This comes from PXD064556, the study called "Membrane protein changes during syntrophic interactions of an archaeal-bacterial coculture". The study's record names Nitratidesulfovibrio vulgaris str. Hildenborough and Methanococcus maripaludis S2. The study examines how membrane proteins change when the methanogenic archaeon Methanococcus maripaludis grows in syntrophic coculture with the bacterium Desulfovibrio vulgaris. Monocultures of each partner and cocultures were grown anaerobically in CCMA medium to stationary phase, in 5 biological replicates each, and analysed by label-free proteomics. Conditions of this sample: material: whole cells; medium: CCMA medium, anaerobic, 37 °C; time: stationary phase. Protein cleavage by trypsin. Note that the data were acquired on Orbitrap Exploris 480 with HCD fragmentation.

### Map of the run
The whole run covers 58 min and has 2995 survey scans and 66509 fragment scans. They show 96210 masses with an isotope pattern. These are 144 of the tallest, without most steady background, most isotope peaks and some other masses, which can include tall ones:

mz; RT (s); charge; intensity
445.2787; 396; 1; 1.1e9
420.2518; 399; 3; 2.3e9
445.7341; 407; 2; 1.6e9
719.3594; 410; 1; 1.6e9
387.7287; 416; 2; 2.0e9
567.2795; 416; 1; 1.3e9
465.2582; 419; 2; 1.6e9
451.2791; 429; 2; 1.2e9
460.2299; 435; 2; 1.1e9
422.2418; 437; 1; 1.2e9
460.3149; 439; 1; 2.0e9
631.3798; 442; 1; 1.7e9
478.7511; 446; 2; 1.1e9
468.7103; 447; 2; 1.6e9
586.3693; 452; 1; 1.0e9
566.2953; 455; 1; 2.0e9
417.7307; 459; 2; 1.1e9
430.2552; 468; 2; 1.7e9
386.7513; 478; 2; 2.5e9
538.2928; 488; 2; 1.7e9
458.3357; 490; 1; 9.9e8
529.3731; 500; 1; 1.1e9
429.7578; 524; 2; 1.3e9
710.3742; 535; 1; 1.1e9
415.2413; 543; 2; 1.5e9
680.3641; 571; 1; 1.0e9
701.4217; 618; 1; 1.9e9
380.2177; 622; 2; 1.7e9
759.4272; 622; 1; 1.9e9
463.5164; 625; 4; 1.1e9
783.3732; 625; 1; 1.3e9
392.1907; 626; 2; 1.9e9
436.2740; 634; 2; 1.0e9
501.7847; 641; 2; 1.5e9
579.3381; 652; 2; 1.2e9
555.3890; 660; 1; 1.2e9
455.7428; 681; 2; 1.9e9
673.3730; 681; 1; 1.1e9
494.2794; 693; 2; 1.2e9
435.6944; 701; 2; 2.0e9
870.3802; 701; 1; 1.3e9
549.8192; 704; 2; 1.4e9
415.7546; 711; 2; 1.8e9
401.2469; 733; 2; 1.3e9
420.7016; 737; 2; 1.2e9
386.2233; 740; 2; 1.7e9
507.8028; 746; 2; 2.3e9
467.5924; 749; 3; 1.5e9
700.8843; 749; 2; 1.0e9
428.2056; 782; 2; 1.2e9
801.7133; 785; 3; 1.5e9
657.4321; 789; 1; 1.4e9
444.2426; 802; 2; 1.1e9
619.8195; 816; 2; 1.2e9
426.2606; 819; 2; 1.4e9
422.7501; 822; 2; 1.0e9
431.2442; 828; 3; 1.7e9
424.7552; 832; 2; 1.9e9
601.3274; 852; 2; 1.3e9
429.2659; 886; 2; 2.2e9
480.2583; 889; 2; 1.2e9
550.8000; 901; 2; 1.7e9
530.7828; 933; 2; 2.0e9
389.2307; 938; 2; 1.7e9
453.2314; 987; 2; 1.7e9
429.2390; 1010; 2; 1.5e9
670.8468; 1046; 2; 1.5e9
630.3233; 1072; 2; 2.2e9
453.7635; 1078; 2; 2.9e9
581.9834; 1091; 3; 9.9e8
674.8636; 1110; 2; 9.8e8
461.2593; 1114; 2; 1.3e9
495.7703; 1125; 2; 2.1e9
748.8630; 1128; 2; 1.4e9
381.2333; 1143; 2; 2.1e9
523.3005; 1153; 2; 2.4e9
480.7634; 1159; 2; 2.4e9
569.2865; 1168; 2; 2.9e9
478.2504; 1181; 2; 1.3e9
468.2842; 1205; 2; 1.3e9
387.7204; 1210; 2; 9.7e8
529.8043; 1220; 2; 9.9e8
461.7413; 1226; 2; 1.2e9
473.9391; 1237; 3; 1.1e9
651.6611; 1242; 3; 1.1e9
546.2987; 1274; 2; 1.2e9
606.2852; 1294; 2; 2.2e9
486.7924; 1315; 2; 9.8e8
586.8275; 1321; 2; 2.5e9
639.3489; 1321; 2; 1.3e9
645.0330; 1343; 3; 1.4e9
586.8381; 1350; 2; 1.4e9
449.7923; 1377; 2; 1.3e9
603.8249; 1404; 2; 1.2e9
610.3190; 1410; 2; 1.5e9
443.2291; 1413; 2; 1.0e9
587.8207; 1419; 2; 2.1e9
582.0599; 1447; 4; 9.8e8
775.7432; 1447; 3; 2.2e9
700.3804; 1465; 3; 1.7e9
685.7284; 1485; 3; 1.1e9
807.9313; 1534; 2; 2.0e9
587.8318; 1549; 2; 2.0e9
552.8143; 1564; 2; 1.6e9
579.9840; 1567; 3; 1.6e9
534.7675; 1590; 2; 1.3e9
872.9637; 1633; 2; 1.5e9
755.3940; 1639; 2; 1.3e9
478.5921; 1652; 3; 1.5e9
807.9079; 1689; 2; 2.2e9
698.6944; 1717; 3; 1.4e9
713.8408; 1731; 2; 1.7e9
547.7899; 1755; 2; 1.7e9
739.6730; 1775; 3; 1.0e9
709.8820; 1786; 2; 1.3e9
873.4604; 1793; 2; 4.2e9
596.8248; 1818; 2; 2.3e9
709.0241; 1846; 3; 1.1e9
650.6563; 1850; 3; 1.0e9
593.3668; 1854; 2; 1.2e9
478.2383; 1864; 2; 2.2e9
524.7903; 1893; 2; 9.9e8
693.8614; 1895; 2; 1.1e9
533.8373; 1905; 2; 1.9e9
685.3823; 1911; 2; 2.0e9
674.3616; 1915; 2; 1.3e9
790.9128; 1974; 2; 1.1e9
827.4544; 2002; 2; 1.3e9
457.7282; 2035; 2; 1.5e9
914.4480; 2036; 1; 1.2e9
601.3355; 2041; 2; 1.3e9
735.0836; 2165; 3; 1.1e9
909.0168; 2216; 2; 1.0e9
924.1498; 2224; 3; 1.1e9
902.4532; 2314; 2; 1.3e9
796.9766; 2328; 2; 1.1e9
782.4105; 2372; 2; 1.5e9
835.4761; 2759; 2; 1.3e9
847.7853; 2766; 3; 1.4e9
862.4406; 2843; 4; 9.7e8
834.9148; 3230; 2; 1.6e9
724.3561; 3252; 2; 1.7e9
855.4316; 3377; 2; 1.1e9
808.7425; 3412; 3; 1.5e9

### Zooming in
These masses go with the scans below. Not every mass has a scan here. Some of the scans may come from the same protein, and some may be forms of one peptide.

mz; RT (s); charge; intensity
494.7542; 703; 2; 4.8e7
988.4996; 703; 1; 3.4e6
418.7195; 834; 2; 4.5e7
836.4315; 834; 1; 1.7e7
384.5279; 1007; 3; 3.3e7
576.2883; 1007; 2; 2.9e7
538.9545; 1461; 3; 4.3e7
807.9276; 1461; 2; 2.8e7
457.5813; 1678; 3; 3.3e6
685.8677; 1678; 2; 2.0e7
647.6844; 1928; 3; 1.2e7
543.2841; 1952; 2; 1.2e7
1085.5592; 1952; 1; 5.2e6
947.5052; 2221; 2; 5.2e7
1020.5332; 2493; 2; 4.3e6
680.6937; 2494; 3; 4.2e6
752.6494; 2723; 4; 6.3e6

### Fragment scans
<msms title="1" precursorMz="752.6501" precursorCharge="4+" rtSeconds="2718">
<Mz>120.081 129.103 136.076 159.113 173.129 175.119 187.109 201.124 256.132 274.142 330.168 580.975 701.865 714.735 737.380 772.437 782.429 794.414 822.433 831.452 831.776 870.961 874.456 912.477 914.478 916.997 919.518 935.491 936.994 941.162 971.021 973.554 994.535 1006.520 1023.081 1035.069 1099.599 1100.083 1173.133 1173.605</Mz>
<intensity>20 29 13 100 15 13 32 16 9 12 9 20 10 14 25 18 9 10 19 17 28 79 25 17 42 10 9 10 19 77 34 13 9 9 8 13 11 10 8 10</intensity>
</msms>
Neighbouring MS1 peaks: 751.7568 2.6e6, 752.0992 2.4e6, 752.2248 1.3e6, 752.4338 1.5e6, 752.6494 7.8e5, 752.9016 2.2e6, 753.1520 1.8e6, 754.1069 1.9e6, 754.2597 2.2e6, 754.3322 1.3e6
Fragment assignments:
| m/z | ion |
|---|---|
| 175.119 | y1 |
| 772.437 | y7 |
| 701.865 | y12²⁺ |
| 737.380 | y13²⁺ |
| 822.433 | y15²⁺ |
| 870.961 | y16²⁺ |
| 580.975 | y16³⁺ |
| 914.478 | y17²⁺ |
| 971.021 | y18²⁺ |
| 1035.069 | y19²⁺ |
| 1099.599 | y20²⁺ |
| 1173.133 | y21²⁺ |
| 782.429 | y21³⁺ |
| 831.452 | y22³⁺ |
| 874.456 | y23³⁺ |
| 941.162 | y25³⁺ |
| 187.109 | b2 |
| 274.142 | b3 |
| 256.132 | b3-H2O |
| 159.113 | a2 |
| 173.129 | internal SL-CO |
| 201.124 | internal SL |
| 330.168 | internal SLE |
| 120.081 | immonium F |
Sequence: SVSLEFFEKLSPGLAMERVDGLVEAQR [secure, 99%]
Source protein: Peptidase, M24 family (DVU_0296, Q72FB8, Nitratidesulfovibrio vulgaris)

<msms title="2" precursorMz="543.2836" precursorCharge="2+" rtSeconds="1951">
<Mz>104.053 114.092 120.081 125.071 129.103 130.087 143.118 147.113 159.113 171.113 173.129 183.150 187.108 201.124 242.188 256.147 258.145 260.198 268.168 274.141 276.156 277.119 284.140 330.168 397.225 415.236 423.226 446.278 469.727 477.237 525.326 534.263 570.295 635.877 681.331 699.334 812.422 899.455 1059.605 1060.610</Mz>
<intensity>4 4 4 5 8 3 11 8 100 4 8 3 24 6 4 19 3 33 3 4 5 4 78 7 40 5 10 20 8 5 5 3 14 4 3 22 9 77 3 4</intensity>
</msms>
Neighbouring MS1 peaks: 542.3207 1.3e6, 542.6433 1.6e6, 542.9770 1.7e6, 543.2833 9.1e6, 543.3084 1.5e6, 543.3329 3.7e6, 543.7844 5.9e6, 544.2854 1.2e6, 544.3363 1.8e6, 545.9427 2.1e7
Fragment assignments:
| m/z | ion |
|---|---|
| 147.113 | y1 |
| 276.156 | y2 |
| 423.226 | y3 |
| 570.295 | y4 |
| 699.334 | y5 |
| 812.422 | y6 |
| 899.455 | y7 |
| 187.108 | b2 |
| 274.141 | b3 |
| 129.103 | y1-H2O |
| 130.087 | y1-NH3 |
| 258.145 | y2-H2O |
| 681.331 | y5-H2O |
| 159.113 | a2 |
| 173.129 | internal SL-CO |
| 201.124 | internal SL |
| 277.119 | internal EF |
| 330.168 | internal SLE |
| 477.237 | internal SLEF |
| 120.081 | immonium F |
Sequence: SVSLEFFEK [secure, 99%]
Source protein: Peptidase, M24 family (DVU_0296, Q72FB8, Nitratidesulfovibrio vulgaris)

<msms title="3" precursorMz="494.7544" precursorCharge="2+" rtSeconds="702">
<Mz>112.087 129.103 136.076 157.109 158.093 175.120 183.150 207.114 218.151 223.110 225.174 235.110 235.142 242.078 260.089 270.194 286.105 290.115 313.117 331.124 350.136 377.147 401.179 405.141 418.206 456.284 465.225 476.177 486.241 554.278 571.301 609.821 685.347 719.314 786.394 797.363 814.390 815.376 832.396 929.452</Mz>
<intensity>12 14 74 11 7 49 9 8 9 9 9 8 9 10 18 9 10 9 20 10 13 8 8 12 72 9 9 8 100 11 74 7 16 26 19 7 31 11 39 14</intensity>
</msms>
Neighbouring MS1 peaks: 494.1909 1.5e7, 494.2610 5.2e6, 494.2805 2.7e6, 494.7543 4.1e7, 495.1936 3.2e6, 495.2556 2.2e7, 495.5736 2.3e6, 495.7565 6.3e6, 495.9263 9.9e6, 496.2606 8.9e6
Fragment assignments:
| m/z | ion |
|---|---|
| 175.120 | y1 |
| 418.206 | y3 |
| 719.314 | y5 |
| 832.396 | y6 |
| 270.194 | b2 |
| 571.301 | b4 |
| 685.347 | b5 |
| 814.390 | b6 |
| 157.109 | y1-H2O |
| 158.093 | y1-NH3 |
| 401.179 | y3-NH3 |
| 815.376 | y6-NH3 |
| 554.278 | b4-NH3 |
| 797.363 | b6-NH3 |
| 786.394 | a6 |
| 486.241 | p-NH3²⁺ |
| 112.087 | immonium R-NH3 |
Sequence: RIWDNER [secure, 99%]
Source protein: Peptidase, M24 family (DVU_0296, Q72FB8, Nitratidesulfovibrio vulgaris)

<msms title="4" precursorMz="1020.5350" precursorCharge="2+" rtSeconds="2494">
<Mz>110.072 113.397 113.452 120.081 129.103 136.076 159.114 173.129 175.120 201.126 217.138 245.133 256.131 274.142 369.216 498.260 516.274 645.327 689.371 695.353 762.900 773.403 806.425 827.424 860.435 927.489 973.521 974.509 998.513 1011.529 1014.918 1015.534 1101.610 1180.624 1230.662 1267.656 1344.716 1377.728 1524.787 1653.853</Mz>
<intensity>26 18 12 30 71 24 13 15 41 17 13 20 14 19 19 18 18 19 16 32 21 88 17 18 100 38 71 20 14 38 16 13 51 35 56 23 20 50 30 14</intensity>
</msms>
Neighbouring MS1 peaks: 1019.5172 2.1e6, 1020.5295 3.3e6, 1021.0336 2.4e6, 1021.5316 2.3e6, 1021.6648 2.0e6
Compared with scan 2, this peptide measures about 954.50 Da heavier. Recurring here: scan 2's b3. Shifted by that mass: scan 2's y1 to 1101.610 (y10 here), y2 to 1230.662 (y11 here), y3 to 1377.728 (y12 here), y4 to 1524.787 (y13 here), y5 to 1653.853 (y14 here).
Fragment assignments:
| m/z | ion |
|---|---|
| 175.120 | y1 |
| 773.403 | y7 |
| 860.435 | y8 |
| 973.521 | y9 |
| 1101.610 | y10 |
| 1230.662 | y11 |
| 1377.728 | y12 |
| 689.371 | y12²⁺ |
| 1524.787 | y13 |
| 762.900 | y13²⁺ |
| 1653.853 | y14 |
| 827.424 | y14²⁺ |
| 927.489 | y16²⁺ |
| 274.142 | b3 |
| 516.274 | b5 |
| 1180.624 | b10 |
| 1267.656 | b11 |
| 256.131 | b3-H2O |
| 369.216 | b4-H2O |
| 498.260 | b5-H2O |
| 645.327 | b6-H2O |
| 159.114 | a2 |
| 1011.529 | p-H2O²⁺ |
| 173.129 | internal SL-CO |
| 201.126 | internal SL |
| 120.081 | immonium F |
Sequence: SVSLEFFEKLSPGLAMER [secure, 99%]
Source protein: Peptidase, M24 family (DVU_0296, Q72FB8, Nitratidesulfovibrio vulgaris)

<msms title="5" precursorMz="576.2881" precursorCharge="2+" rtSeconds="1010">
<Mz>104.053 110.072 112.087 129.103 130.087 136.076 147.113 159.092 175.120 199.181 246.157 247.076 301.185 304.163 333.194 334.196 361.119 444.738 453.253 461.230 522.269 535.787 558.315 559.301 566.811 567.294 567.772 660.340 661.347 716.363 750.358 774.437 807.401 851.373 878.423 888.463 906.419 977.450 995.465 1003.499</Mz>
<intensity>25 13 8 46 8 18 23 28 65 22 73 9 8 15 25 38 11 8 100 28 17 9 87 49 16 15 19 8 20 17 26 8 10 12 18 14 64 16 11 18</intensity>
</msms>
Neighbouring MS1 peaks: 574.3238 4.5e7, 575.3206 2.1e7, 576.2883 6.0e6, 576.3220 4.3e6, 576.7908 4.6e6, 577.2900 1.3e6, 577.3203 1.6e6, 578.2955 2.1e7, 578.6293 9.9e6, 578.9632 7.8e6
Fragment assignments:
| m/z | ion |
|---|---|
| 175.120 | y1 |
| 246.157 | y2 |
| 522.269 | y4 |
| 453.253 | y7²⁺ |
| 247.076 | b2 |
| 361.119 | b3 |
| 906.419 | b7 |
| 977.450 | b8 |
| 661.347 | y5-NH3 |
| 444.738 | y7-NH3²⁺ |
| 1003.499 | y8-NH3 |
| 878.423 | a7 |
| 567.772 | p-NH3²⁺ |
| 104.053 | immonium M |
| 112.087 | immonium R-NH3 |
Sequence: MDNIRFEAR [secure, 99%]
Source protein: Peptidase, M24 family (DVU_0296, Q72FB8, Nitratidesulfovibrio vulgaris)

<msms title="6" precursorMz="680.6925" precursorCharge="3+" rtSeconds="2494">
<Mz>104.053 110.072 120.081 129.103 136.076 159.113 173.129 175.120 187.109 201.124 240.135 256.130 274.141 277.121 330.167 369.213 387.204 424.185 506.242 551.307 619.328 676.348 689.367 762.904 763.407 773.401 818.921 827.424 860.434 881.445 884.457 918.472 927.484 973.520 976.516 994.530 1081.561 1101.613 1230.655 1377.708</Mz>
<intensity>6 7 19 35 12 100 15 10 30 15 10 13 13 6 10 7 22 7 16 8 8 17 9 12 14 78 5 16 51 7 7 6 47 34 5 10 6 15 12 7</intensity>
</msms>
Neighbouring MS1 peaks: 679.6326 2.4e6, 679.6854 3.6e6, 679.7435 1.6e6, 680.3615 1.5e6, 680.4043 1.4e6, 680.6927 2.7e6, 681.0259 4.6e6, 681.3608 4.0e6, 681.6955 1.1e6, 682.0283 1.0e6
Same neutral mass as scan 4, at another charge and at about the same time. The peaks in common include that scan's y8, y9, y10, y11, y12²⁺, y13²⁺, y14²⁺ and y16²⁺.
Fragment assignments:
| m/z | ion |
|---|---|
| 175.120 | y1 |
| 506.242 | y4 |
| 619.328 | y5 |
| 676.348 | y6 |
| 773.401 | y7 |
| 387.204 | y7²⁺ |
| 860.434 | y8 |
| 973.520 | y9 |
| 1101.613 | y10 |
| 551.307 | y10²⁺ |
| 1230.655 | y11 |
| 689.367 | y12²⁺ |
| 762.904 | y13²⁺ |
| 827.424 | y14²⁺ |
| 927.484 | y16²⁺ |
| 187.109 | b2 |
| 274.141 | b3 |
| 330.167 | y6-NH3²⁺ |
| 918.472 | y16-H2O²⁺ |
| 256.130 | b3-H2O |
| 369.213 | b4-H2O |
| 159.113 | a2 |
| 173.129 | internal SL-CO |
| 201.124 | internal SL |
| 277.121 | internal EF |
| 104.053 | immonium M |
| 120.081 | immonium F |
| 763.407 | y13²⁺ iso1 |
Sequence: SVSLEFFEKLSPGLAMER [secure, 99%]
Source protein: Peptidase, M24 family (DVU_0296, Q72FB8, Nitratidesulfovibrio vulgaris)

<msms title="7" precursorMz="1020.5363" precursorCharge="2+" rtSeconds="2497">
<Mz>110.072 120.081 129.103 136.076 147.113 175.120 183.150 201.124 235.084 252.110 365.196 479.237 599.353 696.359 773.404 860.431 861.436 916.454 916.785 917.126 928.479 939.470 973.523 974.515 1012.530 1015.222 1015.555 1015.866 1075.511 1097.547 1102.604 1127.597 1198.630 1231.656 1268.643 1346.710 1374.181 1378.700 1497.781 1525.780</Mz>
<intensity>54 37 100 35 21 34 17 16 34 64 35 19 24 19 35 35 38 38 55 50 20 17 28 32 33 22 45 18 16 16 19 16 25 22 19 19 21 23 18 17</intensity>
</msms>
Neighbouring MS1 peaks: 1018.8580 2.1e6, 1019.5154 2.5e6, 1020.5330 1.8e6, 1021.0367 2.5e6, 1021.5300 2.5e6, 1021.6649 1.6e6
Same neutral mass as scan 6, at another charge and at about the same time. The peaks in common include that scan's y1, y7, y8 and y9.
Fragment assignments:
| m/z | ion |
|---|---|
| 175.120 | y1 |
| 773.404 | y7 |
| 860.431 | y8 |
| 973.523 | y9 |
| 1346.710 | b12-H2O |
| 120.081 | immonium F |
| 861.436 | y8 iso1 |
Sequence: SVSLEFFEKLSPGLAMER [uncertain, 60%]
Source protein: Peptidase, M24 family (DVU_0296, Q72FB8, Nitratidesulfovibrio vulgaris), if the peptide is right

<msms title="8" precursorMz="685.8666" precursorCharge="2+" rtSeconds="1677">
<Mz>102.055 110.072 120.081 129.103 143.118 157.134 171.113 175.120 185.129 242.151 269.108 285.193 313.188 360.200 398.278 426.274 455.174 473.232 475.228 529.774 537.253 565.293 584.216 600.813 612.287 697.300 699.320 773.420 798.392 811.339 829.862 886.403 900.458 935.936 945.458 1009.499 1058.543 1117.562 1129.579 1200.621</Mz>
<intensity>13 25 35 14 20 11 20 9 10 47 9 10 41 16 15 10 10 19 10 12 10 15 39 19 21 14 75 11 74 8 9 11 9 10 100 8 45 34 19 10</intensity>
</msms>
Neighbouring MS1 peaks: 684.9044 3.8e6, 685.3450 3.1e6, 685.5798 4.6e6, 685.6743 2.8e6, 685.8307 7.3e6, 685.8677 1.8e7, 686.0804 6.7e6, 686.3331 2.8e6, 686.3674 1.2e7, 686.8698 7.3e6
Fragment assignments:
| m/z | ion |
|---|---|
| 175.120 | y1 |
| 360.200 | y3 |
| 475.228 | y4 |
| 612.287 | y5 |
| 699.320 | y6 |
| 798.392 | y7 |
| 945.458 | y8 |
| 473.232 | y8²⁺ |
| 1058.543 | y9 |
| 529.774 | y9²⁺ |
| 1129.579 | y10 |
| 565.293 | y10²⁺ |
| 1200.621 | y11 |
| 600.813 | y11²⁺ |
| 171.113 | b2 |
| 242.151 | b3 |
| 313.188 | b4 |
| 426.274 | b5 |
| 143.118 | a2 |
| 285.193 | a4 |
| 398.278 | a5 |
| 157.134 | internal LA-CO |
| 185.129 | internal LA |
| 110.072 | immonium H |
| 120.081 | immonium F |
Sequence: GLAALFVSHDANR [secure, 99%]
Source protein: Peptidase, M24 family (DVU_0296, Q72FB8, Nitratidesulfovibrio vulgaris)
Further peaks fit a co-eluting peptide: HMADEINEGFVEIHPEDAEKMGIK (4+), giving b2 269.108, b4 455.174, b5 584.216, b6 697.300, b7 811.339, y10 1117.562

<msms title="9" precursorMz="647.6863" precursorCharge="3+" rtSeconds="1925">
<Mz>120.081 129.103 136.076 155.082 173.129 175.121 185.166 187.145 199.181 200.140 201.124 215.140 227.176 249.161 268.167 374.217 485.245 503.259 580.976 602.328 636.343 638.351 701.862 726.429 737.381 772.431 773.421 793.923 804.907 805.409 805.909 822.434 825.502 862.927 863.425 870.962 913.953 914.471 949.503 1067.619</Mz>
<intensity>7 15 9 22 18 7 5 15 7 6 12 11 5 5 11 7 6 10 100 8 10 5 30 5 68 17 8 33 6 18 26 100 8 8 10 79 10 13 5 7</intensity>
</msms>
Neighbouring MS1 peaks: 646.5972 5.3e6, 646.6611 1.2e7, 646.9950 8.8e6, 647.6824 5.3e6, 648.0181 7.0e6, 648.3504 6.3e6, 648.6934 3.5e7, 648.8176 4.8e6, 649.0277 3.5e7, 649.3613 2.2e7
Compared with scan 1, this peptide measures about 1066.53 Da lighter. Shared peaks include scan 1's y1, y7, y12²⁺, y13²⁺, y15²⁺, y16²⁺, y16³⁺ and y17²⁺.
Fragment assignments:
| m/z | ion |
|---|---|
| 175.121 | y1 |
| 374.217 | y3 |
| 503.259 | y4 |
| 602.328 | y5 |
| 772.431 | y7 |
| 636.343 | y11²⁺ |
| 701.862 | y12²⁺ |
| 737.381 | y13²⁺ |
| 793.923 | y14²⁺ |
| 822.434 | y15²⁺ |
| 870.962 | y16²⁺ |
| 580.976 | y16³⁺ |
| 914.471 | y17²⁺ |
| 201.124 | b2 |
| 485.245 | y4-H2O |
| 173.129 | a2 |
| 155.082 | internal PG |
| 268.167 | internal PGL |
Sequence: LSPGLAMERVDGLVEAQR [secure, 99%]
Source protein: Peptidase, M24 family (DVU_0296, Q72FB8, Nitratidesulfovibrio vulgaris)

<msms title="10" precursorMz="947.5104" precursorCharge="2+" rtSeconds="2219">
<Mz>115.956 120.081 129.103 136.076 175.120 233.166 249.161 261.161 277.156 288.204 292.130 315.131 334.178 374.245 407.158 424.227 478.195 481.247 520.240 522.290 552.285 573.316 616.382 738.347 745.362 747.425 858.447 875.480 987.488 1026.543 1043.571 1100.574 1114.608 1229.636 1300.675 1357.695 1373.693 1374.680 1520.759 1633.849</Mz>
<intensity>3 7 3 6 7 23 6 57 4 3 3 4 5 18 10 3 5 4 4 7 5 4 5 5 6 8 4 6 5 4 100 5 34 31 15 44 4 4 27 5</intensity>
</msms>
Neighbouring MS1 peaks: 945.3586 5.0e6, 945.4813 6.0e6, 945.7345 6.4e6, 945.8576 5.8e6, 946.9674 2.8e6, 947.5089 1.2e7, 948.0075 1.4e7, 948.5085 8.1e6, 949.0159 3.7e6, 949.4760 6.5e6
Fragment assignments:
| m/z | ion |
|---|---|
| 175.120 | y1 |
| 288.204 | y2 |
| 616.382 | y5 |
| 747.425 | y6 |
| 875.480 | y7 |
| 1043.571 | y9 |
| 522.290 | y9²⁺ |
| 1114.608 | y10 |
| 1229.636 | y11 |
| 1300.675 | y12 |
| 1357.695 | y13 |
| 1520.759 | y14 |
| 1633.849 | y15 |
| 261.161 | b2 |
| 374.245 | b3 |
| 858.447 | y7-NH3 |
| 1026.543 | y9-NH3 |
| 233.166 | a2 |
| 249.161 | internal IY-CO |
| 277.156 | internal IY |
| 292.130 | internal YGA |
| 315.131 | internal GADA |
| 334.178 | internal IYG |
| 407.158 | internal YGAD |
| 424.227 | internal FIY |
| 481.247 | internal FIYG |
| 120.081 | immonium F |
| 136.076 | immonium Y |
Sequence: IFIYGADAPAQMNTLIR [probable, 90%]
Source protein: Peptidase, M24 family (DVU_0296, Q72FB8, Nitratidesulfovibrio vulgaris)

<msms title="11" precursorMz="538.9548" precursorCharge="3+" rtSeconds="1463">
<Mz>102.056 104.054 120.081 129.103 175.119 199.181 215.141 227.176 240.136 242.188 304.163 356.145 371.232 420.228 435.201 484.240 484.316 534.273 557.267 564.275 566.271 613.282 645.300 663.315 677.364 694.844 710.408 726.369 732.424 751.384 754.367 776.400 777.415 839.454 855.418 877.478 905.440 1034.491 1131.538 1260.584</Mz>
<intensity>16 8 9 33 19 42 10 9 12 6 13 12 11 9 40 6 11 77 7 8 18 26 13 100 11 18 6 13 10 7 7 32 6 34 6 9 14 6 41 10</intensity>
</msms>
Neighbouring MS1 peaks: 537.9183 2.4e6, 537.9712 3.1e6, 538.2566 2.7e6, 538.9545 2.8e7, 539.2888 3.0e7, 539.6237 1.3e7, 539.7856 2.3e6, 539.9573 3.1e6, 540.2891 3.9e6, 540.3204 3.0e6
Fragment assignments:
| m/z | ion |
|---|---|
| 175.119 | y1 |
| 304.163 | y2 |
| 435.201 | y3 |
| 534.273 | y4 |
| 663.315 | y5 |
| 776.400 | y6 |
| 905.440 | y7 |
| 1034.491 | y8 |
| 1131.538 | y9 |
| 566.271 | y9²⁺ |
| 1260.584 | y10 |
| 694.844 | y11²⁺ |
| 751.384 | y12²⁺ |
| 227.176 | b2 |
| 484.316 | b4 |
| 710.408 | b6 |
| 839.454 | b7 |
| 420.228 | b7²⁺ |
| 645.300 | y5-H2O |
| 557.267 | y9-H2O²⁺ |
| 199.181 | a2 |
| 242.188 | internal IK |
| 356.145 | internal EPE |
| 371.232 | internal IKE |
| 484.240 | internal KEPE |
| 102.056 | immonium E |
| 104.054 | immonium M |
Sequence: IIKEPEEIEVMER [secure, 99%]
Source protein: Peptidase, M24 family (DVU_0296, Q72FB8, Nitratidesulfovibrio vulgaris)

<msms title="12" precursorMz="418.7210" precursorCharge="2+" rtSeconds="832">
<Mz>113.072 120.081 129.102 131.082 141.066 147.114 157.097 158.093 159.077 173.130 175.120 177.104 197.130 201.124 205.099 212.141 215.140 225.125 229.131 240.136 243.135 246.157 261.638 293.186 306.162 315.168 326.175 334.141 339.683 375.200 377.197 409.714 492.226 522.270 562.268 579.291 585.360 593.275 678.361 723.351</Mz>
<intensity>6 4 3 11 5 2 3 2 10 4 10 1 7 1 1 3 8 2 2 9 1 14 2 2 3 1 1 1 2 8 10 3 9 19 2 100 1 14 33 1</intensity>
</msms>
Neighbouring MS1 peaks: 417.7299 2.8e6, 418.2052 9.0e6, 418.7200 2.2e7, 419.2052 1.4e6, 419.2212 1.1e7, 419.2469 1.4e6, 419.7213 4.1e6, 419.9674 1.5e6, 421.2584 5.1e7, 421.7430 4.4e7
Fragment assignments:
| m/z | ion |
|---|---|
| 175.120 | y1 |
| 246.157 | y2 |
| 375.200 | y3 |
| 522.270 | y4 |
| 261.638 | y4²⁺ |
| 579.291 | y5 |
| 678.361 | y6 |
| 339.683 | y6²⁺ |
| 159.077 | b2 |
| 315.168 | b4 |
| 158.093 | y1-NH3 |
| 229.131 | y2-NH3 |
| 562.268 | y5-NH3 |
| 141.066 | b2-H2O |
| 240.136 | b3-H2O |
| 131.082 | a2 |
| 409.714 | p-H2O²⁺ |
| 129.102 | internal VG-CO |
| 157.097 | internal VG |
| 173.130 | internal TV-CO |
| 177.104 | internal GF-CO |
| 201.124 | internal TV |
| 205.099 | internal GF |
| 334.141 | internal GFE |
| 120.081 | immonium F |
Sequence: GTVGFEAR [secure, 99%]
Source protein: Peptidase, M24 family (DVU_0296, Q72FB8, Nitratidesulfovibrio vulgaris)

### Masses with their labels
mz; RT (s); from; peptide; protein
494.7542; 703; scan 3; RIWDNER; Peptidase, M24 family (Q72FB8)
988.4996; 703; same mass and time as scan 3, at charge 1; RIWDNER; Peptidase, M24 family (Q72FB8)
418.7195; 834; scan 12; GTVGFEAR; Peptidase, M24 family (Q72FB8)
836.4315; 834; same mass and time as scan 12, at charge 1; GTVGFEAR; Peptidase, M24 family (Q72FB8)
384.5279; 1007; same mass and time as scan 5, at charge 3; MDNIRFEAR; Peptidase, M24 family (Q72FB8)
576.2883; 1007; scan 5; MDNIRFEAR; Peptidase, M24 family (Q72FB8)
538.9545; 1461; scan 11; IIKEPEEIEVMER; Peptidase, M24 family (Q72FB8)
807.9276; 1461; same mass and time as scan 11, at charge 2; IIKEPEEIEVMER; Peptidase, M24 family (Q72FB8)
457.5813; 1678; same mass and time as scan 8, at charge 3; GLAALFVSHDANR; Peptidase, M24 family (Q72FB8)
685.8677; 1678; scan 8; GLAALFVSHDANR; Peptidase, M24 family (Q72FB8)
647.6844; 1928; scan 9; LSPGLAMERVDGLVEAQR; Peptidase, M24 family (Q72FB8)
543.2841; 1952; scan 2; SVSLEFFEK; Peptidase, M24 family (Q72FB8)
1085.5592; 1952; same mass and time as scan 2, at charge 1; SVSLEFFEK; Peptidase, M24 family (Q72FB8)
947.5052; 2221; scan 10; IFIYGADAPAQMNTLIR; Peptidase, M24 family (Q72FB8)
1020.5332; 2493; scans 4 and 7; SVSLEFFEKLSPGLAMER; Peptidase, M24 family (Q72FB8)
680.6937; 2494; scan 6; SVSLEFFEKLSPGLAMER; Peptidase, M24 family (Q72FB8)
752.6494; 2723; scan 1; SVSLEFFEKLSPGLAMERVDGLVEAQR; Peptidase, M24 family (Q72FB8)

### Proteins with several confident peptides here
- Scans 1, 2, 3, 4, 5, 6, 8, 9, 10, 11 and 12: 10 peptides of Peptidase, M24 family (DVU_0296, Q72FB8, Nitratidesulfovibrio vulgaris). These scans cover residues 1-9, 21-33, 75-98 and 103-150 of its 356 residues. Scan 7 may belong here too.